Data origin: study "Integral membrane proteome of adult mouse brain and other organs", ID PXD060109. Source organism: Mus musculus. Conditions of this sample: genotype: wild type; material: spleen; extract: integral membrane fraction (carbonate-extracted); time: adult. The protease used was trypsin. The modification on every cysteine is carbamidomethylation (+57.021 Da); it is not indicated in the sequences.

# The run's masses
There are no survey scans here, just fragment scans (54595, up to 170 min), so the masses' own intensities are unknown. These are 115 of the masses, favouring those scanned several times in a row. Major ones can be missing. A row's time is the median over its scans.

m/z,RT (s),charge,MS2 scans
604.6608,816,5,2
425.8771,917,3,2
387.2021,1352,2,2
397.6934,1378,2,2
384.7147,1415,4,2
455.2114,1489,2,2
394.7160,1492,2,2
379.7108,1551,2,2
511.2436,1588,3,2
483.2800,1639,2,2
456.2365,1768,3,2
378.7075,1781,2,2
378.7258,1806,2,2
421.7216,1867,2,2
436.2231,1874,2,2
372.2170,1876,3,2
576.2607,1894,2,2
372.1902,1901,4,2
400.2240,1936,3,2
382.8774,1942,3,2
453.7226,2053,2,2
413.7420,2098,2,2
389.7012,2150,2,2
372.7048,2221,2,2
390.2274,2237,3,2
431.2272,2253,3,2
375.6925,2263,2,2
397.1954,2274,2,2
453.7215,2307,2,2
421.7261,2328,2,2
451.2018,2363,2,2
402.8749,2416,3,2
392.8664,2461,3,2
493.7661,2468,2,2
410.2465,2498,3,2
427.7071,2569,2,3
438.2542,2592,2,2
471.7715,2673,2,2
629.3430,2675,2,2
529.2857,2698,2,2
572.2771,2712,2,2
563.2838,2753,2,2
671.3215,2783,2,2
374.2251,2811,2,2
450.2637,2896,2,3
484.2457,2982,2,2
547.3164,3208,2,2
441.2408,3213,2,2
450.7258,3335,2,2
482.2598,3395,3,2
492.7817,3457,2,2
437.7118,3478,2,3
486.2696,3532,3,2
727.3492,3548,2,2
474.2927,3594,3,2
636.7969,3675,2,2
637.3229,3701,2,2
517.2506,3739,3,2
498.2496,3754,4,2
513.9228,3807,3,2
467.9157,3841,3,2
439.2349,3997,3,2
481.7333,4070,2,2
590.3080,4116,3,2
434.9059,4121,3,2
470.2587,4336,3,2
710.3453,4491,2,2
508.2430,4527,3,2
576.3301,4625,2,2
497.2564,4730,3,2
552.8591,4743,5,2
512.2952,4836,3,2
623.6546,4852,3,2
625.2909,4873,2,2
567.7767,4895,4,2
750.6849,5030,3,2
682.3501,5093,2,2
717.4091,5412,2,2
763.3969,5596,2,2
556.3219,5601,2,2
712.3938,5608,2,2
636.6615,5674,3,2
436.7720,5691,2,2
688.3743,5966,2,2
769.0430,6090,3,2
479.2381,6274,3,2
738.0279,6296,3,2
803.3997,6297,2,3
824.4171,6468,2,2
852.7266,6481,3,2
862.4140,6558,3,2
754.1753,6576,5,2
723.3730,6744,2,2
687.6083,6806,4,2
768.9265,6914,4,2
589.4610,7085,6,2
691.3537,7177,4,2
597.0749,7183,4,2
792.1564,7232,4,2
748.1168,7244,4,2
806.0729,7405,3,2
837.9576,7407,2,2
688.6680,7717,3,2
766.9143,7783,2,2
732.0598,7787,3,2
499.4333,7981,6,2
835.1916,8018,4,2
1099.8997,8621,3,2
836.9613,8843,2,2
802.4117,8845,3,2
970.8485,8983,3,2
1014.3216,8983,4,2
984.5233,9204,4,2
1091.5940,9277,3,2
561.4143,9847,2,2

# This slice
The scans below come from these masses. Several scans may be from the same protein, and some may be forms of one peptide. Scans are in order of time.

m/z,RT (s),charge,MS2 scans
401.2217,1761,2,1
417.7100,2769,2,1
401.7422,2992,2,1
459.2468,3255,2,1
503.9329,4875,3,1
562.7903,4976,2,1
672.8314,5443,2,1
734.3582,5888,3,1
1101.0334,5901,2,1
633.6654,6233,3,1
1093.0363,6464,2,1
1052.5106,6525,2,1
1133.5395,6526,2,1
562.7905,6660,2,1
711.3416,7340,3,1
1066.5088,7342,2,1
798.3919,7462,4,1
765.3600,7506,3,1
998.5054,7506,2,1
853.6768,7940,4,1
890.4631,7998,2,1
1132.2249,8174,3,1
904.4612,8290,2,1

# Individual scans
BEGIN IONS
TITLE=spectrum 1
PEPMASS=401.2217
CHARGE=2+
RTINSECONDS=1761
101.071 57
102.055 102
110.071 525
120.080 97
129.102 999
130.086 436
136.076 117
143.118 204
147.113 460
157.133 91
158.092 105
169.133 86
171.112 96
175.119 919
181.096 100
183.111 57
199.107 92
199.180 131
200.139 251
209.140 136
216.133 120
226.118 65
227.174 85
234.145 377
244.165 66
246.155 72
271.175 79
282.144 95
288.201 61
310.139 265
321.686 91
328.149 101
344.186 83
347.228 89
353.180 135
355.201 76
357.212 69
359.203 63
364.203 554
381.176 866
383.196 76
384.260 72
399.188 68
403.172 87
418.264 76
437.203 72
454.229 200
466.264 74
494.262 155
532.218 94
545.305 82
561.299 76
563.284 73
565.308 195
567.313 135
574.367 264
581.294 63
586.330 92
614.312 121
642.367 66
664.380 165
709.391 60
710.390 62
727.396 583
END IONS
Peptide: unidentified

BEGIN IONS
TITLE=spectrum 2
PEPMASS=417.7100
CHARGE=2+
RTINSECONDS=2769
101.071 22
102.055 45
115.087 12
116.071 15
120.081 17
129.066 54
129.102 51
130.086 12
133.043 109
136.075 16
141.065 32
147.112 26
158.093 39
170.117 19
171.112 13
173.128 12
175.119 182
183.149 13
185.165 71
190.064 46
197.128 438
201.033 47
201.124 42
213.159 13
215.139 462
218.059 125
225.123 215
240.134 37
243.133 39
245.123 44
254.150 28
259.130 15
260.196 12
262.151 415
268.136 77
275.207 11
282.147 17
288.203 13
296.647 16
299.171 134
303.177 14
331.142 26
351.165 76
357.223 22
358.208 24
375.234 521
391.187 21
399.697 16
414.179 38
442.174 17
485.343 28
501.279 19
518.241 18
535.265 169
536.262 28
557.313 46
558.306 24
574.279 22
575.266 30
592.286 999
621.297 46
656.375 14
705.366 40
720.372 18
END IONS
Peptide: ELGCLSR - near certain
Protein: Sorting and assembly machinery component 50 homolog (Samm50, Q8BGH2)
Ion assignments: 175.119 -> y1 +R; 262.151 -> y2 +S; 375.234 -> y3 +L; 535.265 -> y4 +C; 268.136 -> y4(2+); 592.286 -> y5 +G; 296.647 -> y5(2+); 705.366 -> y6 +L; 243.133 -> b2 +EL; 158.093 -> y1-NH3; 245.123 -> y2-NH3; 357.223 -> y3-H2O; 358.208 -> y3-NH3; 518.241 -> y4-NH3; 259.130 -> y4-H2O(2+); 574.279 -> y5-H2O; 575.266 -> y5-NH3; 225.123 -> b2-H2O; 282.147 -> b3-H2O; 442.174 -> b4-H2O; 102.055 -> a1; 215.139 -> a2; 171.112 -> int LG; 173.128 -> int LS-CO; 190.064 -> int GC-CO; 201.124 -> int LS; 218.059 -> int GC; 331.142 -> int LGC; 133.043 -> imm C(cam)

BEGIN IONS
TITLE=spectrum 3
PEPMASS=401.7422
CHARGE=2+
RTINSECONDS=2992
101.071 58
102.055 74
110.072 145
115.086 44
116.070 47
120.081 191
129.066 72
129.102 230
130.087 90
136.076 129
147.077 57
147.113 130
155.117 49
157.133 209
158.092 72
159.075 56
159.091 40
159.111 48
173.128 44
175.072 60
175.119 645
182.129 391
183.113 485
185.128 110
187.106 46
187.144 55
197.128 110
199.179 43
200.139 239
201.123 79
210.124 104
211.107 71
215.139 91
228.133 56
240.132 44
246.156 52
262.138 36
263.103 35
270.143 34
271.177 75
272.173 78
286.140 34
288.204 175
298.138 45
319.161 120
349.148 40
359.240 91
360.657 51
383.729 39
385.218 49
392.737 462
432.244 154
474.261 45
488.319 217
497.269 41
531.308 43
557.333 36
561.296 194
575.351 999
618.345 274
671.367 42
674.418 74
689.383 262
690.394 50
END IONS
Peptide: QVSSLIR - near certain
Protein: Lysophospholipid acyltransferase 5 (Lpcat3, Q91V01)
Ion assignments: 175.119 -> y1 +R; 288.204 -> y2 +I; 488.319 -> y4 +SL; 575.351 -> y5 +S; 674.418 -> y6 +V; 228.133 -> b2 +QV; 158.092 -> y1-NH3; 271.177 -> y2-NH3; 210.124 -> b2-H2O; 211.107 -> b2-NH3; 298.138 -> b3-NH3; 497.269 -> b5-H2O; 101.071 -> a1; 200.139 -> a2; 392.737 -> p-H2O(2+); 147.077 -> int SS-CO; 159.111 -> int VS-CO; 173.128 -> int SL-CO; 175.072 -> int SS; 183.113 -> int SL-H2O; 187.106 -> int VS; 201.123 -> int SL

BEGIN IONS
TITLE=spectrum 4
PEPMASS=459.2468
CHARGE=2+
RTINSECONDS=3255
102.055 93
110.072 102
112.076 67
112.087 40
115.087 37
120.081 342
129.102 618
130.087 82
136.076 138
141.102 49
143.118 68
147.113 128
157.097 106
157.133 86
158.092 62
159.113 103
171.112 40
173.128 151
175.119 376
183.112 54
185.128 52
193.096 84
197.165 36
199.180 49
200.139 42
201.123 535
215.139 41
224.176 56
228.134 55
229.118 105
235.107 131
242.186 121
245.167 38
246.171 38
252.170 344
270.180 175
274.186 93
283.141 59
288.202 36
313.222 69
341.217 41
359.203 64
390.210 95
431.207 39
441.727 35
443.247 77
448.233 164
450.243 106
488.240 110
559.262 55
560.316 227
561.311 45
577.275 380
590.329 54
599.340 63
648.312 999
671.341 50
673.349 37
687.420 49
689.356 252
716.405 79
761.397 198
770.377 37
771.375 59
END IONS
Peptide: [Formyl]-KLAECIR - toss-up; alternatively K[Formyl]LAECIR - long shot
Protein: Sorting and assembly machinery component 50 homolog (Samm50, Q8BGH2)
Ion assignments (top candidate): 175.119 -> y1 +R; 288.202 -> y2 +I; 448.233 -> y3 +C; 577.275 -> y4 +E; 648.312 -> y5 +A; 761.397 -> y6 +L; 157.097 -> b1 +[Formyl]-K; 270.180 -> b2 +L; 341.217 -> b3 +A; 158.092 -> y1-NH3; 431.207 -> y3-NH3; 559.262 -> y4-H2O; 252.170 -> b2-H2O; 129.102 -> a1; 242.186 -> a2; 313.222 -> a3; 450.243 -> p-H2O(2+); 157.133 -> int LA-CO; 185.128 -> int LA; 102.055 -> imm E; 112.087 -> imm R-NH3

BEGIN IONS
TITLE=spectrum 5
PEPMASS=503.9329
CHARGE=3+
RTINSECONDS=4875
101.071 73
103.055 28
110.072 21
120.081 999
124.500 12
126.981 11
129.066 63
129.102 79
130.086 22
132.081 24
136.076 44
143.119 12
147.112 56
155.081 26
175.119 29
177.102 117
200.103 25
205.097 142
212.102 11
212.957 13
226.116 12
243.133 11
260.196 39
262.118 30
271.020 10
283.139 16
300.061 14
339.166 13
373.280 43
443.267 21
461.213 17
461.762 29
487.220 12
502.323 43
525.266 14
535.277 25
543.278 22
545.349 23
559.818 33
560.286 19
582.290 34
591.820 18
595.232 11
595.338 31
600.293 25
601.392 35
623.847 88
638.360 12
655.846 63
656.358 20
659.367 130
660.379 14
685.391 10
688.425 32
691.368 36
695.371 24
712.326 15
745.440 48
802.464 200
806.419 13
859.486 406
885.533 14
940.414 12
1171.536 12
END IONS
Peptide: GAAGALM[Oxidation]VYDITRR - very likely
Protein: Ras-related protein Rab-14 (Rab14, Q91V41)
Ion assignments: 175.119 -> y1 +R; 545.349 -> y4 +ITR; 660.379 -> y5 +D; 461.762 -> y7(2+) +VY; 535.277 -> y8(2+) +M[Oxidation]; 591.820 -> y9(2+) +L; 655.846 -> y11(2+) +GA; 691.368 -> y12(2+) +A; 129.066 -> b2 +GA; 200.103 -> b3 +A; 806.419 -> y6-NH3; 559.818 -> y9-CH4SO(2+); 623.847 -> y11-CH4SO(2+); 659.367 -> y12-CH4SO(2+); 101.071 -> a2; 136.076 -> imm Y
Probably co-isolated: FGGGSVELLK, charge 2, m/z 503.78; its peaks: 147.112 -> y1; 205.097 -> b2; 260.196 -> y2; 262.118 -> b3; 373.280 -> y3; 502.323 -> y4; 601.392 -> y5; 688.425 -> y6; 802.464 -> y8; 859.486 -> y9

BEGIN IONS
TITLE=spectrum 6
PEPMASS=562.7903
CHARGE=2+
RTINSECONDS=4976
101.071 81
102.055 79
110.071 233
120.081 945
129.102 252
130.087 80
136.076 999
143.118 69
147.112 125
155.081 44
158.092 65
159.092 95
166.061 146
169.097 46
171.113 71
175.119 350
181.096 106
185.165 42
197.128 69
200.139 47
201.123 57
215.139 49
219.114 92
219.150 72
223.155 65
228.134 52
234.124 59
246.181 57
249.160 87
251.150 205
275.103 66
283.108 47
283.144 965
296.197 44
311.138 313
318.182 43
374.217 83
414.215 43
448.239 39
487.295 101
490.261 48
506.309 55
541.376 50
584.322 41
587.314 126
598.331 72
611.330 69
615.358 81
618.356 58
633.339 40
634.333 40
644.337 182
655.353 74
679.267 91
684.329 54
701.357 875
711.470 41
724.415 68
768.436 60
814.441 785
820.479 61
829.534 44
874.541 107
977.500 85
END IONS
Peptide: FYLGGPTS[Formyl]VR - toss-up; alternatively FYLGGPT[Formyl]SVR - long shot
Protein: Sorting and assembly machinery component 50 homolog (Samm50, Q8BGH2)
Ion assignments (top candidate): 175.119 -> y1 +R; 490.261 -> y4 +TS[Formyl]V; 587.314 -> y5 +P; 644.337 -> y6 +G; 701.357 -> y7 +G; 814.441 -> y8 +L; 977.500 -> y9 +Y; 311.138 -> b2 +FY; 158.092 -> y1-NH3; 684.329 -> y7-NH3; 283.144 -> a2; 143.118 -> int LG-CO; 155.081 -> int GP; 171.113 -> int LG; 228.134 -> int LGG; 120.081 -> imm F; 136.076 -> imm Y

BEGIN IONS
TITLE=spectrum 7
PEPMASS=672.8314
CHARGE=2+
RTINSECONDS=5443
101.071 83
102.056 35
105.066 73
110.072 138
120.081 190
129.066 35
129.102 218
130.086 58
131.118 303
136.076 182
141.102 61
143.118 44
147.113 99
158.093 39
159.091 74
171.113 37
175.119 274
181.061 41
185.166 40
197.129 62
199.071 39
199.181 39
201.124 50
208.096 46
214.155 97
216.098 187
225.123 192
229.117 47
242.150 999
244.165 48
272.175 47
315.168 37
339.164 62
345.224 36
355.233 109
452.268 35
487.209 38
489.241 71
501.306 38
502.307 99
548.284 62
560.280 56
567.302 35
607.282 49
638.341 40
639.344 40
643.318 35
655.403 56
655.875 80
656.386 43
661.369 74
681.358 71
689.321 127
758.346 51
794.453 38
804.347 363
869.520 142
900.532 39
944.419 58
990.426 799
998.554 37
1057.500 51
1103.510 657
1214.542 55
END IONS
Peptide: LQIWDT[Formyl]AGQER - likely; alternatively LQLWDT[Formyl]AGQER - long shot
Protein: Ras-related protein Rab-14 (Rab14, Q91V41) (or a close relative)
Ion assignments (top candidate): 175.119 -> y1 +R; 489.241 -> y4 +GQE; 560.280 -> y5 +A; 689.321 -> y6 +T[Formyl]; 804.347 -> y7 +D; 990.426 -> y8 +W; 1103.510 -> y9 +I; 242.150 -> b2 +LQ; 355.233 -> b3 +I; 158.093 -> y1-NH3; 1214.542 -> y10-NH3; 607.282 -> y10-H2O(2+); 225.123 -> b2-NH3; 214.155 -> a2; 129.066 -> int AG; 101.071 -> imm Q; 102.056 -> imm E; 159.091 -> imm W

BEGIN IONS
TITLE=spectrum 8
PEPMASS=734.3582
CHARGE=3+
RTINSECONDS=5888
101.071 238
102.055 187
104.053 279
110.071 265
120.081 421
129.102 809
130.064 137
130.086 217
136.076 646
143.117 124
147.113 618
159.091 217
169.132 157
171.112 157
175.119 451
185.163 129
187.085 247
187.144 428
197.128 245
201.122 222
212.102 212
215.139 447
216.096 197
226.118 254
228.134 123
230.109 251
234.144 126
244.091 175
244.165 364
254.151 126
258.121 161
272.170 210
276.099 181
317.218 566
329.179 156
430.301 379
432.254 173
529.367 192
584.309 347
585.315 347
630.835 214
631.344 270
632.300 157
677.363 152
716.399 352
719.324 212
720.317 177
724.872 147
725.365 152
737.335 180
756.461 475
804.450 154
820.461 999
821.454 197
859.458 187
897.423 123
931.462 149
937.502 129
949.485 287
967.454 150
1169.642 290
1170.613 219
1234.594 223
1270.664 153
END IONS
Peptide: LTGSYNTMVGNNEGSM[Oxidation]VLGLK - very likely
Protein: Sorting and assembly machinery component 50 homolog (Samm50, Q8BGH2)
Ion assignments: 147.113 -> y1 +K; 317.218 -> y3 +GL; 430.301 -> y4 +L; 529.367 -> y5 +V; 820.461 -> y8 +GSM[Oxidation]; 949.485 -> y9 +E; 1234.594 -> y12 +GNN; 215.139 -> b2 +LT; 737.335 -> b7; 967.454 -> b9 +MV; 129.102 -> y1-H2O; 130.086 -> y1-NH3; 756.461 -> y8-CH4SO; 1170.613 -> y12-CH4SO; 197.128 -> b2-H2O; 254.151 -> b3-H2O; 719.324 -> b7-H2O; 720.317 -> b7-NH3; 187.144 -> a2; 244.165 -> a3; 102.055 -> imm E; 104.053 -> imm M; 136.076 -> imm Y

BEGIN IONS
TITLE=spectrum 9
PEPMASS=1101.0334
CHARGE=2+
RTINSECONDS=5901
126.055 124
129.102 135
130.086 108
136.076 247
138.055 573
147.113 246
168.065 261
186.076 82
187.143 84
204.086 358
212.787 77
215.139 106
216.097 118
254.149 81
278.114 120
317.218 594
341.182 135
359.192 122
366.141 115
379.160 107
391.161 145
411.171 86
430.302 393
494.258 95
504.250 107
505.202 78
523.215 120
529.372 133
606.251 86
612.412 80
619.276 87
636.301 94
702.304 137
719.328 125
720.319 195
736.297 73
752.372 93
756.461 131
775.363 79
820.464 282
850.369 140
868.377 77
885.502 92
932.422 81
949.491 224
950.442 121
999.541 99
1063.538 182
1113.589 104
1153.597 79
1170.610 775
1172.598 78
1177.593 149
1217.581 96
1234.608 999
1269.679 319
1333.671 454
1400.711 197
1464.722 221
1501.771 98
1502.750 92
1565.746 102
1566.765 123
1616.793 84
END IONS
The same neutral mass as scan 8, in a different charge state and at about the same time. Shared peaks include that scan's b2, y1, y3, y4, y5, y8, y9 and y12.
Peptide: LTGSYNTMVGNNEGSM[Oxidation]VLGLK - near certain
Protein: Sorting and assembly machinery component 50 homolog (Samm50, Q8BGH2)
Ion assignments: 147.113 -> y1 +K; 317.218 -> y3 +GL; 430.302 -> y4 +L; 529.372 -> y5 +V; 820.464 -> y8 +GSM[Oxidation]; 949.491 -> y9 +E; 1063.538 -> y10 +N; 1177.593 -> y11 +N; 1234.608 -> y12 +G; 1333.671 -> y13 +V; 1464.722 -> y14 +M; 1565.746 -> y15 +T; 215.139 -> b2 +LT; 359.192 -> b4 +GS; 636.301 -> b6 +YN; 868.377 -> b8 +TM; 129.102 -> y1-H2O; 130.086 -> y1-NH3; 756.461 -> y8-CH4SO; 885.502 -> y9-CH4SO; 999.541 -> y10-CH4SO; 1113.589 -> y11-CH4SO; 1170.610 -> y12-CH4SO; 1217.581 -> y12-NH3; 1269.679 -> y13-CH4SO; 1400.711 -> y14-CH4SO; 1501.771 -> y15-CH4SO; 254.149 -> b3-H2O; 341.182 -> b4-H2O; 504.250 -> b5-H2O; 619.276 -> b6-NH3; 719.328 -> b7-H2O; 720.319 -> b7-NH3; 850.369 -> b8-H2O; 950.442 -> b9-NH3; 187.143 -> a2; 216.097 -> int NT; 278.114 -> int YN; 379.160 -> int YNT; 391.161 -> int GSM[Oxidation]V; 136.076 -> imm Y

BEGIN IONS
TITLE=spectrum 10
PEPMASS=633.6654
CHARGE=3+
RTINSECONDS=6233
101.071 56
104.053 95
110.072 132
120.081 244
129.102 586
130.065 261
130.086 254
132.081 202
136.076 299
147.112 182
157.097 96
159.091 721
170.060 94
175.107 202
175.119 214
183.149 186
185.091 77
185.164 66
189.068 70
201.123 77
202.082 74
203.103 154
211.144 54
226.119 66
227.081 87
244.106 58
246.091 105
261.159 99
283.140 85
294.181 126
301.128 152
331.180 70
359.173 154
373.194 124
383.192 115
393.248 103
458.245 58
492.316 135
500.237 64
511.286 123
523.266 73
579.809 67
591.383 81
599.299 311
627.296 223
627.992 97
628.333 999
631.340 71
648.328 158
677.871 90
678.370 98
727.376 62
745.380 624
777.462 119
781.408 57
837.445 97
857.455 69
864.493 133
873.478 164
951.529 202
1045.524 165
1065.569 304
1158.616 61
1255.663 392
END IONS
Peptide: WGGMLVPIGDKPSSIADR - near certain
Protein: Sorting and assembly machinery component 50 homolog (Samm50, Q8BGH2)
Ion assignments: 175.119 -> y1 +R; 648.328 -> y6; 745.380 -> y7 +P; 373.194 -> y7(2+); 873.478 -> y8 +K; 1045.524 -> y10 +GD; 523.266 -> y10(2+); 1158.616 -> y11 +I; 579.809 -> y11(2+); 1255.663 -> y12 +P; 628.333 -> y12(2+); 677.871 -> y13(2+) +V; 244.106 -> b2 +WG; 301.128 -> b3 +G; 727.376 -> y7-H2O; 627.992 -> p-NH3(3+); 246.091 -> int GGM; 359.173 -> int GGML; 383.192 -> int PIGD; 511.286 -> int PIGDK; 104.053 -> imm M; 159.091 -> imm W; 678.370 -> y13(2+)+i

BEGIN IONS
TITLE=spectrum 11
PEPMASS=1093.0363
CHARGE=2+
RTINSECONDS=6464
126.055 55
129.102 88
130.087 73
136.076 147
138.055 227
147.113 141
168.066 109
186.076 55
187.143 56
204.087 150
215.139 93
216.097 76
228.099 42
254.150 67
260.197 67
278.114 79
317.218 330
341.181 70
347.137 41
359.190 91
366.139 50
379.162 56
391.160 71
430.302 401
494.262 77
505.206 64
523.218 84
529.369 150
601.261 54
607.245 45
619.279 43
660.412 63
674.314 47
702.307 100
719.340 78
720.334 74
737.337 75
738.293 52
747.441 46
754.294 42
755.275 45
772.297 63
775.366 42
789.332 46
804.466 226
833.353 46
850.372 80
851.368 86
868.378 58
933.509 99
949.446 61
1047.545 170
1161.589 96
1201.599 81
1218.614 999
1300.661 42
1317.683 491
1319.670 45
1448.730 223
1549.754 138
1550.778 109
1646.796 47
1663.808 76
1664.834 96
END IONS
Relative to scan 9, this peptide measures about 15.99 Da lighter. Recurring here: scan 9's b2, b4, b8, y1, y3, y4 and y5. Moved by the same mass: that scan's y8 to 804.466, y9 to 933.509, y10 to 1047.545, y11 to 1161.589, y12 to 1218.614.
Peptide: LTGSYNTMVGNNEGSMVLGLK - near certain
Protein: Sorting and assembly machinery component 50 homolog (Samm50, Q8BGH2)
Ion assignments: 147.113 -> y1 +K; 260.197 -> y2 +L; 317.218 -> y3 +G; 430.302 -> y4 +L; 529.369 -> y5 +V; 660.412 -> y6 +M; 747.441 -> y7 +S; 804.466 -> y8 +G; 933.509 -> y9 +E; 1047.545 -> y10 +N; 1161.589 -> y11 +N; 1218.614 -> y12 +G; 1317.683 -> y13 +V; 1448.730 -> y14 +M; 1549.754 -> y15 +T; 1663.808 -> y16 +N; 215.139 -> b2 +LT; 359.190 -> b4 +GS; 737.337 -> b7 +YNT; 868.378 -> b8 +M; 129.102 -> y1-H2O; 130.087 -> y1-NH3; 1201.599 -> y12-NH3; 1300.661 -> y13-NH3; 1646.796 -> y16-NH3; 254.150 -> b3-H2O; 341.181 -> b4-H2O; 619.279 -> b6-NH3; 719.340 -> b7-H2O; 850.372 -> b8-H2O; 851.368 -> b8-NH3; 949.446 -> b9-H2O; 187.143 -> a2; 216.097 -> int NT; 278.114 -> int YN; 347.137 -> int NTM; 379.162 -> int YNT; 136.076 -> imm Y

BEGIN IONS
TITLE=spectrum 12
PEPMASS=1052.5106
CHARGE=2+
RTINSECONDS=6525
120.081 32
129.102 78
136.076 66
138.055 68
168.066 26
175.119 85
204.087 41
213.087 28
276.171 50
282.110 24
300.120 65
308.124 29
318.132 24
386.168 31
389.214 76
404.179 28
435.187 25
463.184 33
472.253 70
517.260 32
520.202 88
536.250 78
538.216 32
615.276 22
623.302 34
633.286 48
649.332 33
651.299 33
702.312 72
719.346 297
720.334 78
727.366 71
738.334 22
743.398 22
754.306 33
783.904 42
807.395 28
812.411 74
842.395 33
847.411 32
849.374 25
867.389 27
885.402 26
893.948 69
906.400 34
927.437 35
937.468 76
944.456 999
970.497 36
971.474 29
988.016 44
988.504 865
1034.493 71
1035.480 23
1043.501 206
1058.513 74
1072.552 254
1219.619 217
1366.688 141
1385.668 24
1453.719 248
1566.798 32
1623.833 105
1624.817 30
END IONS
Peptide: ETSYGLSFFKPQPGNFER - near certain
Protein: Sorting and assembly machinery component 50 homolog (Samm50, Q8BGH2)
Ion assignments: 175.119 -> y1 +R; 719.346 -> y6; 847.411 -> y7 +Q; 944.456 -> y8 +P; 1072.552 -> y9 +K; 1219.619 -> y10 +F; 1366.688 -> y11 +F; 1453.719 -> y12 +S; 727.366 -> y12(2+); 1566.798 -> y13 +L; 783.904 -> y13(2+); 1623.833 -> y14 +G; 812.411 -> y14(2+); 893.948 -> y15(2+) +Y; 937.468 -> y16(2+) +S; 318.132 -> b3 +ETS; 538.216 -> b5 +YG; 651.299 -> b6 +L; 738.334 -> b7 +S; 885.402 -> b8 +F; 1385.668 -> b12; 702.312 -> y6-NH3; 927.437 -> y8-NH3; 213.087 -> b2-H2O; 300.120 -> b3-H2O; 463.184 -> b4-H2O; 520.202 -> b5-H2O; 633.286 -> b6-H2O; 867.389 -> b8-H2O; 623.302 -> a6; 1043.501 -> p-H2O(2+); 276.171 -> int FK; 308.124 -> int SYG; 120.081 -> imm F; 136.076 -> imm Y

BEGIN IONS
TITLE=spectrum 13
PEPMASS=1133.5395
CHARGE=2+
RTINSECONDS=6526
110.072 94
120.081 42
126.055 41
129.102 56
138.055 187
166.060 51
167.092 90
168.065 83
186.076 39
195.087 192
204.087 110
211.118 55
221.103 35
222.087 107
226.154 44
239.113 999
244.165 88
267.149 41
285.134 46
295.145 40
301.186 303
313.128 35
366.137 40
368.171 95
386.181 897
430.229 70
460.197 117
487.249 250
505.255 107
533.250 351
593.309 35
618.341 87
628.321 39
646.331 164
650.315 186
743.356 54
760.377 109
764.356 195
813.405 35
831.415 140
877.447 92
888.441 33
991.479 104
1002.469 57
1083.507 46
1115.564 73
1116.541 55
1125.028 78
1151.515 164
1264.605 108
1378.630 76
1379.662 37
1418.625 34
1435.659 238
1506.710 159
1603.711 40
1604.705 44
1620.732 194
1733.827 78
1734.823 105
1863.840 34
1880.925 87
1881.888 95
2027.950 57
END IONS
Peptide: THFFLNAGNLCNLNYGEGPK - near certain
Protein: Sorting and assembly machinery component 50 homolog (Samm50, Q8BGH2)
Ion assignments: 244.165 -> y2 +PK; 301.186 -> y3 +G; 430.229 -> y4 +E; 487.249 -> y5 +G; 650.315 -> y6 +Y; 764.356 -> y7 +N; 877.447 -> y8 +L; 991.479 -> y9 +N; 1151.515 -> y10 +C; 1264.605 -> y11 +L; 1378.630 -> y12 +N; 1435.659 -> y13 +G; 1506.710 -> y14 +A; 1620.732 -> y15 +N; 1733.827 -> y16 +L; 2027.950 -> y18 +FF; 239.113 -> b2 +TH; 386.181 -> b3 +F; 533.250 -> b4 +F; 646.331 -> b5 +L; 760.377 -> b6 +N; 831.415 -> b7 +A; 888.441 -> b8 +G; 1002.469 -> b9 +N; 1115.564 -> b10 +L; 129.102 -> y1-H2O; 226.154 -> y2-H2O; 1418.625 -> y13-NH3; 1603.711 -> y15-NH3; 221.103 -> b2-H2O; 368.171 -> b3-H2O; 628.321 -> b5-H2O; 743.356 -> b6-NH3; 813.405 -> b7-H2O; 211.118 -> a2; 505.255 -> a4; 618.341 -> a5; 1125.028 -> p-NH3(2+); 267.149 -> int FF-CO; 285.134 -> int HF; 295.145 -> int FF; 110.072 -> imm H; 120.081 -> imm F; 1604.705 -> y15-NH3+i; 1734.823 -> y16+i

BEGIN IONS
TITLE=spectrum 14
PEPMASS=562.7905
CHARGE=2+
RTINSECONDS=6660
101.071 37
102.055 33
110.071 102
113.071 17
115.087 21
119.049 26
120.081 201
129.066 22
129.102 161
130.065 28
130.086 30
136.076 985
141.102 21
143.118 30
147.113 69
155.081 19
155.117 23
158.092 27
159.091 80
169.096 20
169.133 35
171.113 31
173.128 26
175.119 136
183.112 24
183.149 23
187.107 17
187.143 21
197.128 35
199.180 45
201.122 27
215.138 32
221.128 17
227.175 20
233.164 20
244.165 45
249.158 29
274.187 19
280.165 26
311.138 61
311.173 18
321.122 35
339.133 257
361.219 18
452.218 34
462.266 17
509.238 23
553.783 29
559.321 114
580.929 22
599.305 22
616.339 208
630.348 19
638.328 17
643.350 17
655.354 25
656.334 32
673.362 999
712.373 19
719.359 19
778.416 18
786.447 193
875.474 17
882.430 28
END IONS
Peptide: [Formyl]-FYLGGPTSVR - likely
Protein: Sorting and assembly machinery component 50 homolog (Samm50, Q8BGH2), if the peptide is right
Ion assignments: 175.119 -> y1 +R; 274.187 -> y2 +V; 361.219 -> y3 +S; 462.266 -> y4 +T; 559.321 -> y5 +P; 280.165 -> y5(2+); 616.339 -> y6 +G; 673.362 -> y7 +G; 786.447 -> y8 +L; 339.133 -> b2 +[Formyl]-FY; 452.218 -> b3 +L; 509.238 -> b4 +G; 158.092 -> y1-NH3; 655.354 -> y7-H2O; 656.334 -> y7-NH3; 321.122 -> b2-H2O; 311.138 -> a2; 553.783 -> p-H2O(2+); 143.118 -> int LG-CO; 155.081 -> int GP; 169.096 -> int SV-H2O; 171.113 -> int LG; 187.107 -> int SV; 120.081 -> imm F; 136.076 -> imm Y

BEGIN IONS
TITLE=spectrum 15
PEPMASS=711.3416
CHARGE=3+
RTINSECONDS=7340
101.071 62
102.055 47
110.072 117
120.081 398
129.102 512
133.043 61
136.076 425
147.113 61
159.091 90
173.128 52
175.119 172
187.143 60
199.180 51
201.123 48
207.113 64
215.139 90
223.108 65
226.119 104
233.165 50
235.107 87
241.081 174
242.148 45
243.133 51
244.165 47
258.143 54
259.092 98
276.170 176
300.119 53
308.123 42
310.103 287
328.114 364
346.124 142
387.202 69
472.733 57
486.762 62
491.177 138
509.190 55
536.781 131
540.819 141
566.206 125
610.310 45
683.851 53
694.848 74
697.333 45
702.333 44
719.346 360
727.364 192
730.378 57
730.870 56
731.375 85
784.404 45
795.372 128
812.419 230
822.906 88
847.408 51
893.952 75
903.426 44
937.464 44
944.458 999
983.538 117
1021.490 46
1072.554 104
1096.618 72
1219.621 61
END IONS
Relative to scan 12, this peptide measures about 28.00 Da heavier. Shared peaks include that scan's y7, y8, y9, y10, y12(2+), y14(2+), y15(2+) and y16(2+). Shifted by that mass: scan 12's b3 to 346.124, b5 to 566.206.
Peptide: [Formyl]-ETSYGLSFFKPQPGNFER - very likely
Protein: Sorting and assembly machinery component 50 homolog (Samm50, Q8BGH2)
Ion assignments: 175.119 -> y1 +R; 226.119 -> y3(2+) +FE; 719.346 -> y6 +PGN; 847.408 -> y7 +Q; 944.458 -> y8 +P; 472.733 -> y8(2+); 1072.554 -> y9 +K; 536.781 -> y9(2+); 1219.621 -> y10 +F; 610.310 -> y10(2+); 683.851 -> y11(2+) +F; 727.364 -> y12(2+) +S; 812.419 -> y14(2+) +GL; 893.952 -> y15(2+) +Y; 937.464 -> y16(2+) +S; 259.092 -> b2 +[Formyl]-ET; 346.124 -> b3 +S; 509.190 -> b4 +Y; 566.206 -> b5 +G; 241.081 -> b2-H2O; 328.114 -> b3-H2O; 491.177 -> b4-H2O; 173.128 -> int LS-CO; 201.123 -> int LS; 207.113 -> int SF-CO; 235.107 -> int SF; 258.143 -> int GLS; 276.170 -> int FK; 308.123 -> int SYG; 101.071 -> imm Q; 102.055 -> imm E; 120.081 -> imm F; 136.076 -> imm Y

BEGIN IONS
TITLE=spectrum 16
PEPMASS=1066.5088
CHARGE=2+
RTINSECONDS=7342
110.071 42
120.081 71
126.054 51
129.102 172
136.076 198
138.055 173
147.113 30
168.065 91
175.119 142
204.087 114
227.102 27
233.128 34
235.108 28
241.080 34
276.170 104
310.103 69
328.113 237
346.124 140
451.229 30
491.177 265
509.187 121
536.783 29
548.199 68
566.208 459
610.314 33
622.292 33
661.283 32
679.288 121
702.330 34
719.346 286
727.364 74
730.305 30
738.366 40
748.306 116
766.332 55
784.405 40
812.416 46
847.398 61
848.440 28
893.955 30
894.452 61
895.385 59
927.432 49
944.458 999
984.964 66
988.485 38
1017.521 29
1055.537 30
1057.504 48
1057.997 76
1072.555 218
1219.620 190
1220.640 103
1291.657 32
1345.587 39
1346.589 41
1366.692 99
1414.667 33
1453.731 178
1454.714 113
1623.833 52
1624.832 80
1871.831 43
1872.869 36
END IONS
The same neutral mass as scan 15, in a different charge state and at about the same time. The peaks in common include that scan's y8, y9, y9(2+), y10, y10(2+), y12(2+), y14(2+) and y15(2+).
Peptide: [Formyl]-ETSYGLSFFKPQPGNFER - very likely
Protein: Sorting and assembly machinery component 50 homolog (Samm50, Q8BGH2)
Ion assignments: 175.119 -> y1 +R; 451.229 -> y3 +FE; 622.292 -> y5 +GN; 719.346 -> y6 +P; 847.398 -> y7 +Q; 944.458 -> y8 +P; 1072.555 -> y9 +K; 536.783 -> y9(2+); 1219.620 -> y10 +F; 610.314 -> y10(2+); 1366.692 -> y11 +F; 1453.731 -> y12 +S; 727.364 -> y12(2+); 1623.833 -> y14 +GL; 812.416 -> y14(2+); 893.955 -> y15(2+) +Y; 346.124 -> b3 +[Formyl]-ETS; 509.187 -> b4 +Y; 566.208 -> b5 +G; 679.288 -> b6 +L; 766.332 -> b7 +S; 927.432 -> y8-NH3; 241.080 -> b2-H2O; 328.113 -> b3-H2O; 491.177 -> b4-H2O; 548.199 -> b5-H2O; 661.283 -> b6-H2O; 895.385 -> b8-H2O; 1057.504 -> p-H2O(2+); 1057.997 -> p-NH3(2+); 235.108 -> int SF; 276.170 -> int FK; 120.081 -> imm F; 136.076 -> imm Y; 894.452 -> y15(2+)+i; 1624.832 -> y14+i

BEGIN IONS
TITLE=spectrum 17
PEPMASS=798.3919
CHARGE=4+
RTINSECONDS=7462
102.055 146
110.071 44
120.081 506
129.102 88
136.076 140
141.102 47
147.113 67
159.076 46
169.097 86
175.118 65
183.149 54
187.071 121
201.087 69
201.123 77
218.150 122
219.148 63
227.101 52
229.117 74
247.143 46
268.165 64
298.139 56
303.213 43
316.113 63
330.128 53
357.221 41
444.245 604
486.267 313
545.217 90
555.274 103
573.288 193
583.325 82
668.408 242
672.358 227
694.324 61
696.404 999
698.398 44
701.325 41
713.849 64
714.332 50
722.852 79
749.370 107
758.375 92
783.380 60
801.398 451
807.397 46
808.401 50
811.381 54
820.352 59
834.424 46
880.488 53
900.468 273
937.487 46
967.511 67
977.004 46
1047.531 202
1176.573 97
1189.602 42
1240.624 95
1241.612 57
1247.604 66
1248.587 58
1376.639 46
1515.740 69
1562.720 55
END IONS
Peptide: RSLEPLPSSGTDFGALGEEAEFVEVEPEAK - near certain
Protein: Sorting and assembly machinery component 50 homolog (Samm50, Q8BGH2)
Ion assignments: 147.113 -> y1 +K; 218.150 -> y2 +A; 444.245 -> y4 +PE; 573.288 -> y5 +E; 672.358 -> y6 +V; 801.398 -> y7 +E; 900.468 -> y8 +V; 1047.531 -> y9 +F; 1176.573 -> y10 +E; 1247.604 -> y11 +A; 1562.720 -> y14 +GEE; 357.221 -> b3 +RSL; 486.267 -> b4 +E; 583.325 -> b5 +P; 696.404 -> b6 +L; 880.488 -> b8 +PS; 967.511 -> b9 +S; 1240.624 -> b12 +GTD; 722.852 -> b14(2+) +FG; 1515.740 -> b15 +A; 758.375 -> b15(2+); 129.102 -> y1-H2O; 201.123 -> y2-NH3; 555.274 -> y5-H2O; 783.380 -> y7-H2O; 713.849 -> b14-H2O(2+); 749.370 -> b15-H2O(2+); 834.424 -> b17-H2O(2+); 668.408 -> a6; 159.076 -> int GT; 187.071 -> int GE; 201.087 -> int EA; 219.148 -> int FV-CO; 227.101 -> int EP; 229.117 -> int VE; 247.143 -> int FV; 298.139 -> int PEA; 316.113 -> int GEE; 330.128 -> int EEA; 545.217 -> int PSSGTD; 102.055 -> imm E; 120.081 -> imm F

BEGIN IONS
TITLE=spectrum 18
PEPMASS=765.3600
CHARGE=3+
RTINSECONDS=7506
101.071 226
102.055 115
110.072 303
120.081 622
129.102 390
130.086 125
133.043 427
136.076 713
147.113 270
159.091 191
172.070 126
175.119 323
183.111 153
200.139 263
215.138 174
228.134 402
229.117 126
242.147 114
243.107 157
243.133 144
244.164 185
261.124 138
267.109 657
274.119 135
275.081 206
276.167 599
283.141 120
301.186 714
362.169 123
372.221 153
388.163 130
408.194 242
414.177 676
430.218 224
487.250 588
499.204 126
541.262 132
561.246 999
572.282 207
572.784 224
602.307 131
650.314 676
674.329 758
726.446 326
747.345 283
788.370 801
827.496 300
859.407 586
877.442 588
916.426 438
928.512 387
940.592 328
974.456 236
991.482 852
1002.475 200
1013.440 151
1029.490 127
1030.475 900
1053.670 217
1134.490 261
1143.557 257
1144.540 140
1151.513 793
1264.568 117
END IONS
Against scan 13, this peptide measures about 27.99 Da heavier. The peaks in common include that scan's y2, y3, y5, y6, y8, y9 and y10. Shifted by that mass: scan 13's b2 to 267.109, b3 to 414.177, b4 to 561.246, b5 to 674.329, b6 to 788.370.
Peptide: [Formyl]-THFFLNAGNLCNLNYGEGPK - toss-up; alternatively T[Formyl]HFFLNAGNLCNLNYGEGPK - long shot
Protein: Sorting and assembly machinery component 50 homolog (Samm50, Q8BGH2), if the peptide is right
Ion assignments (top candidate): 147.113 -> y1 +K; 244.164 -> y2 +P; 301.186 -> y3 +G; 487.250 -> y5 +GE; 650.314 -> y6 +Y; 877.442 -> y8 +LN; 991.482 -> y9 +N; 1151.513 -> y10 +C; 267.109 -> b2 +[Formyl]-TH; 414.177 -> b3 +F; 561.246 -> b4 +F; 674.329 -> b5 +L; 788.370 -> b6 +N; 859.407 -> b7 +A; 916.426 -> b8 +G; 1030.475 -> b9 +N; 1143.557 -> b10 +L; 572.282 -> b10(2+); 129.102 -> y1-H2O; 130.086 -> y1-NH3; 430.218 -> y8-H2O(2+); 974.456 -> y9-NH3; 1134.490 -> y10-NH3; 1013.440 -> b9-NH3; 102.055 -> a1; 1002.475 -> a9; 172.070 -> int GN; 200.139 -> int LN-CO; 228.134 -> int LN; 243.107 -> int NAG; 274.119 -> int LC; 275.081 -> int CN; 388.163 -> int NLC; 110.072 -> imm H; 120.081 -> imm F; 133.043 -> imm C(cam); 136.076 -> imm Y; 572.784 -> b10(2+)+i

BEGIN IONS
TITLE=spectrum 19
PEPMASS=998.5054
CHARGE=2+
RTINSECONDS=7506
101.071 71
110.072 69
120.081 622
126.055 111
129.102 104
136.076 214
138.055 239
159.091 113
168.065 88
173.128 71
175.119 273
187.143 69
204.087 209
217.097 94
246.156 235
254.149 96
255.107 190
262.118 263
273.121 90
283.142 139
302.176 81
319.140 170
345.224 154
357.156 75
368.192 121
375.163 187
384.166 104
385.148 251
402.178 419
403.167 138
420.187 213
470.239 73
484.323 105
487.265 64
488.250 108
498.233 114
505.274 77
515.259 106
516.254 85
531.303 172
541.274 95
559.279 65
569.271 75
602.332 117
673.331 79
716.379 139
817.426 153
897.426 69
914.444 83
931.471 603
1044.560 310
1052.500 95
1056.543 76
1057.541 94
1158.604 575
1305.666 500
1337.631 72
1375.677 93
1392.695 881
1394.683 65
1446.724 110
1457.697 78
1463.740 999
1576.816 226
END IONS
Peptide: FNGTIASFNINTNAWVAR - near certain
Protein: Lysophospholipid acyltransferase 5 (Lpcat3, Q91V01)
Ion assignments: 175.119 -> y1 +R; 246.156 -> y2 +A; 345.224 -> y3 +V; 531.303 -> y4 +W; 602.332 -> y5 +A; 716.379 -> y6 +N; 817.426 -> y7 +T; 931.471 -> y8 +N; 1044.560 -> y9 +I; 1158.604 -> y10 +N; 1305.666 -> y11 +F; 1392.695 -> y12 +S; 1463.740 -> y13 +A; 1576.816 -> y14 +I; 262.118 -> b2 +FN; 319.140 -> b3 +G; 420.187 -> b4 +T; 1394.683 -> b13; 914.444 -> y8-NH3; 1375.677 -> y12-NH3; 1446.724 -> y13-NH3; 402.178 -> b4-H2O; 403.167 -> b4-NH3; 515.259 -> b5-H2O; 673.331 -> b7-H2O; 255.107 -> int NGT-H2O; 273.121 -> int NGT; 120.081 -> imm F; 159.091 -> imm W

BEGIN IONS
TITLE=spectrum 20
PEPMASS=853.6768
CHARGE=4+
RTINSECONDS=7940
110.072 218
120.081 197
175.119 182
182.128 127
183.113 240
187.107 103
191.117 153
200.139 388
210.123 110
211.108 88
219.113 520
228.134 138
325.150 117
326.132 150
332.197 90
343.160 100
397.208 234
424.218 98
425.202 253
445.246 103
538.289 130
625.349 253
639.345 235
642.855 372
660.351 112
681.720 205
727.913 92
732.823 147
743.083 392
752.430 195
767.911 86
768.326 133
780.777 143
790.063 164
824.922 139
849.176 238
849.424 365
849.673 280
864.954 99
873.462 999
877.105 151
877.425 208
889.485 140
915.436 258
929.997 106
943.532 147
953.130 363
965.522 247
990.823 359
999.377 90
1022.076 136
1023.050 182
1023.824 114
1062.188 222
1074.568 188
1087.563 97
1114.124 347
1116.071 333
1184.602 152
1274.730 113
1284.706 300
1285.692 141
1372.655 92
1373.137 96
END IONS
Peptide: QVDVLIDTCHGEDALPNGLDVTFEVTELRR - near certain
Protein: Sorting and assembly machinery component 50 homolog (Samm50, Q8BGH2)
Ion assignments: 175.119 -> y1 +R; 625.349 -> y10(2+); 767.911 -> y13(2+) +GLD; 873.462 -> y15(2+) +PN; 929.997 -> y16(2+) +L; 965.522 -> y17(2+) +A; 1023.050 -> y18(2+) +D; 1087.563 -> y19(2+) +E; 1116.071 -> y20(2+) +G; 1184.602 -> y21(2+) +H; 790.063 -> y21(3+); 877.105 -> y23(3+) +TC; 1372.655 -> y24(2+) +D; 915.436 -> y24(3+); 953.130 -> y25(3+) +I; 990.823 -> y26(3+) +L; 1062.188 -> y28(3+) +DV; 228.134 -> b2 +QV; 343.160 -> b3 +D; 864.954 -> y15-NH3(2+); 210.123 -> b2-H2O; 211.108 -> b2-NH3; 325.150 -> b3-H2O; 326.132 -> b3-NH3; 424.218 -> b4-H2O; 425.202 -> b4-NH3; 538.289 -> b5-NH3; 732.823 -> b13-H2O(2+); 200.139 -> a2; 849.176 -> p-H2O(4+); 849.424 -> p-NH3(4+); 397.208 -> int DALP; 110.072 -> imm H; 120.081 -> imm F; 849.673 -> p-NH3(4+)+i
Probably co-isolated: FALPSPQHILGLPIGQHIYLSTR, charge 3, m/z 853.48; its peaks: 219.113 -> b2; 332.197 -> b3; 639.345 -> y5; 752.430 -> y6; 889.485 -> y7; 1074.568 -> y9; 1274.730 -> b12; 1284.706 -> y11

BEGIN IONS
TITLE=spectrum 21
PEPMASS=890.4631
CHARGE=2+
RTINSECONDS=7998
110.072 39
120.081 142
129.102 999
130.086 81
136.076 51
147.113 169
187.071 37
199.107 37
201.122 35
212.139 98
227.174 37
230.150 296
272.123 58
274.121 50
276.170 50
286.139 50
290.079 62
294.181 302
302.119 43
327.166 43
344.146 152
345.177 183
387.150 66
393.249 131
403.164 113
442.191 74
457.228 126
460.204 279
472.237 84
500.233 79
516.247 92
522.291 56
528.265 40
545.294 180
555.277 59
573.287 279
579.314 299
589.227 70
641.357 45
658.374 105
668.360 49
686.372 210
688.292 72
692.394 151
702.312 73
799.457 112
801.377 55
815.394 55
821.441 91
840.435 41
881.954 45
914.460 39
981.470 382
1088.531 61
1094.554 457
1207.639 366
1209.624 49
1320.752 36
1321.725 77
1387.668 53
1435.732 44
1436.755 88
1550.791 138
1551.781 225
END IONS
Peptide: TKDDIIICEIGEVFK - near certain
Protein: Sorting and assembly machinery component 50 homolog (Samm50, Q8BGH2)
Ion assignments: 147.113 -> y1 +K; 294.181 -> y2 +F; 393.249 -> y3 +V; 522.291 -> y4 +E; 579.314 -> y5 +G; 692.394 -> y6 +I; 821.441 -> y7 +E; 981.470 -> y8 +C; 1094.554 -> y9 +I; 1207.639 -> y10 +I; 230.150 -> b2 +TK; 345.177 -> b3 +D; 460.204 -> b4 +D; 573.287 -> b5 +I; 686.372 -> b6 +I; 799.457 -> b7 +I; 1088.531 -> b9 +CE; 1387.668 -> b12 +IGE; 129.102 -> y1-H2O; 130.086 -> y1-NH3; 276.170 -> y2-H2O; 212.139 -> b2-H2O; 327.166 -> b3-H2O; 442.191 -> b4-H2O; 555.277 -> b5-H2O; 668.360 -> b6-H2O; 545.294 -> a5; 658.374 -> a6; 881.954 -> p-NH3(2+); 187.071 -> int GE; 227.174 -> int II; 274.121 -> int IC; 286.139 -> int GEV; 290.079 -> int CE; 344.146 -> int DDI; 403.164 -> int ICE; 457.228 -> int DDII; 472.237 -> int KDDI; 516.247 -> int IICE; 120.081 -> imm F

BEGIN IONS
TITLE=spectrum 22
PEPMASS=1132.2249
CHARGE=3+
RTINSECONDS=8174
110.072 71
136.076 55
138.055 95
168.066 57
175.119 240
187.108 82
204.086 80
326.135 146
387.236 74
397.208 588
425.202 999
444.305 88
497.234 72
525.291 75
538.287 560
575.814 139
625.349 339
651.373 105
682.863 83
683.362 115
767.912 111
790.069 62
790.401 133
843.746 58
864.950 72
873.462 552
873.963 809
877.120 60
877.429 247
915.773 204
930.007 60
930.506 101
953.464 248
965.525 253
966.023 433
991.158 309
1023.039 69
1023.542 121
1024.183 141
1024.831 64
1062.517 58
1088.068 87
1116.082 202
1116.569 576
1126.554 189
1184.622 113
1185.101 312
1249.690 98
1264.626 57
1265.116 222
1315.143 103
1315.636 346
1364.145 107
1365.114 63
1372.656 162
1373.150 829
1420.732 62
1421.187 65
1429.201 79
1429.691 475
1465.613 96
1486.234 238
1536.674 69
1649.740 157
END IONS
Compared with scan 20, this peptide measures about 17.03 Da lighter. The peaks in common include that scan's y10(2+), y13(2+), y15(2+), y16(2+), y17(2+), y18(2+), y20(2+) and y24(2+). Moved by the same mass: that scan's b3 to 326.135.
Peptide: [Gln->pyro-Glu]-QVDVLIDTCHGEDALPNGLDVTFEVTELRR - near certain
Protein: Sorting and assembly machinery component 50 homolog (Samm50, Q8BGH2)
Ion assignments: 175.119 -> y1 +R; 444.305 -> y3 +LR; 387.236 -> y6(2+) +VTE; 525.291 -> y8(2+) +FE; 575.814 -> y9(2+) +T; 1249.690 -> y10 +V; 625.349 -> y10(2+); 682.863 -> y11(2+) +D; 767.912 -> y13(2+) +GL; 873.462 -> y15(2+) +PN; 930.007 -> y16(2+) +L; 965.525 -> y17(2+) +A; 1023.039 -> y18(2+) +D; 1116.082 -> y20(2+) +GE; 1264.626 -> y22(2+) +CH; 1315.143 -> y23(2+) +T; 1372.656 -> y24(2+) +D; 1429.201 -> y25(2+) +I; 326.135 -> b3 +[Gln->pyro-Glu]-QVD; 425.202 -> b4 +V; 538.287 -> b5 +L; 651.373 -> b6 +I; 1465.613 -> b13; 1536.674 -> b14 +A; 1649.740 -> b15 +L; 864.950 -> y15-NH3(2+); 1364.145 -> y24-NH3(2+); 397.208 -> a4; 1126.554 -> p-NH3(3+); 497.234 -> int PNGLD; 110.072 -> imm H; 683.362 -> y11(2+)+i; 873.963 -> y15(2+)+i; 930.506 -> y16(2+)+i; 966.023 -> y17(2+)+i; 1023.542 -> y18(2+)+i

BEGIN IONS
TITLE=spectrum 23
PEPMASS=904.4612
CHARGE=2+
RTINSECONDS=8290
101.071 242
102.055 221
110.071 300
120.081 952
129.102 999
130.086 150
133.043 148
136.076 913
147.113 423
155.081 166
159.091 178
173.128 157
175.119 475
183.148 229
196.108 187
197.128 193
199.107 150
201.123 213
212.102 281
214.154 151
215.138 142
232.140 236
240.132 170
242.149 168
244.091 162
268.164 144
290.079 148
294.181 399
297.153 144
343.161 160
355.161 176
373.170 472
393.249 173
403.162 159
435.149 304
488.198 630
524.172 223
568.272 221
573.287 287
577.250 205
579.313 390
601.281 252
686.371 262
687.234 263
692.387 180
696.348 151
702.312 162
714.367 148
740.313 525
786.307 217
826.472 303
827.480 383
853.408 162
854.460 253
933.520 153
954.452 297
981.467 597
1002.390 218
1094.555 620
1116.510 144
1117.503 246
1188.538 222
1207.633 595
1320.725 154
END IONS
Against scan 21, this peptide measures about 28.00 Da heavier. The peaks in common include that scan's y1, y2, y3, y5, y6, y8, y9 and y10. Moved by the same mass: scan 21's b3 to 373.170, b4 to 488.198, b5 to 601.281, b6 to 714.367, b9 to 1116.510.
Peptide: [Formyl]-TKDDIIICEIGEVFK - very likely
Protein: Sorting and assembly machinery component 50 homolog (Samm50, Q8BGH2)
Ion assignments: 147.113 -> y1 +K; 294.181 -> y2 +F; 393.249 -> y3 +V; 579.313 -> y5 +GE; 692.387 -> y6 +I; 981.467 -> y8 +CE; 1094.555 -> y9 +I; 1207.633 -> y10 +I; 1320.725 -> y11 +I; 373.170 -> b3 +[Formyl]-TKD; 488.198 -> b4 +D; 601.281 -> b5 +I; 714.367 -> b6 +I; 1116.510 -> b9 +ICE; 129.102 -> y1-H2O; 130.086 -> y1-NH3; 240.132 -> b2-H2O; 355.161 -> b3-H2O; 696.348 -> b6-H2O; 102.055 -> a1; 573.287 -> a5; 686.371 -> a6; 403.162 -> int ICE; 120.081 -> imm F; 133.043 -> imm C(cam)

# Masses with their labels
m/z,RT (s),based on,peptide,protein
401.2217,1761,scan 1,unassigned,-
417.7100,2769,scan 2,ELGCLSR,Samm50
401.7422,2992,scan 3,QVSSLIR,Lpcat3
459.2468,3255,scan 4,[Formyl]-KLAECIR (site uncertain),Samm50
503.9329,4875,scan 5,GAAGALM[Oxidation]VYDITRR,Rab14
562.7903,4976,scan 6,FYLGGPTS[Formyl]VR (site uncertain),Samm50
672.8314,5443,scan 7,LQIWDT[Formyl]AGQER (I or L uncertain),Rab14 (or a close relative)
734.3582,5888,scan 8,LTGSYNTMVGNNEGSM[Oxidation]VLGLK,Samm50
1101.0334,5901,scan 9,LTGSYNTMVGNNEGSM[Oxidation]VLGLK,Samm50
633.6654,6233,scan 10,WGGMLVPIGDKPSSIADR,Samm50
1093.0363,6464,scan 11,LTGSYNTMVGNNEGSMVLGLK,Samm50
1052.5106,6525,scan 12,ETSYGLSFFKPQPGNFER,Samm50
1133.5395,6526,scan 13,THFFLNAGNLCNLNYGEGPK,Samm50
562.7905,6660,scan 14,[Formyl]-FYLGGPTSVR (uncertain),"Samm50, if the peptide is right"
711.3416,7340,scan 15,[Formyl]-ETSYGLSFFKPQPGNFER,Samm50
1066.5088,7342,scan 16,[Formyl]-ETSYGLSFFKPQPGNFER,Samm50
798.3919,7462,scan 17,RSLEPLPSSGTDFGALGEEAEFVEVEPEAK,Samm50
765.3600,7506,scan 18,[Formyl]-THFFLNAGNLCNLNYGEGPK (uncertain),"Samm50, if the peptide is right"
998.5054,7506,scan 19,FNGTIASFNINTNAWVAR,Lpcat3
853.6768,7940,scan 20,QVDVLIDTCHGEDALPNGLDVTFEVTELRR,Samm50
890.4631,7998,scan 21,TKDDIIICEIGEVFK,Samm50
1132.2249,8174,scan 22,[Gln->pyro-Glu]-QVDVLIDTCHGEDALPNGLDVTFEVTELRR,Samm50
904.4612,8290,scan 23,[Formyl]-TKDDIIICEIGEVFK,Samm50

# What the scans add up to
- Scans 2, 4, 6, 8, 9, 10, 11, 12, 13, 15, 16, 17, 20, 21, 22 and 23: 10 peptides of Sorting and assembly machinery component 50 homolog (Samm50, Q8BGH2). These scans cover residues 7-36, 58-72, 98-148, 169-186, 234-240, 319-346, 393-412 and 417-423 of its 469 residues. Scans 14 and 18 may belong here too.
- Scans 3 and 19: 2 peptides of Lysophospholipid acyltransferase 5 (Lpcat3, Q91V01). These scans cover residues 330-347 and 396-402 of its 487 residues.
- Scans 5 and 7: 2 peptides of Ras-related protein Rab-14 (Rab14, Q91V41). These scans cover residues 62-72 and 83-96 of its 215 residues. 1 of the peptides could also come from a close relative.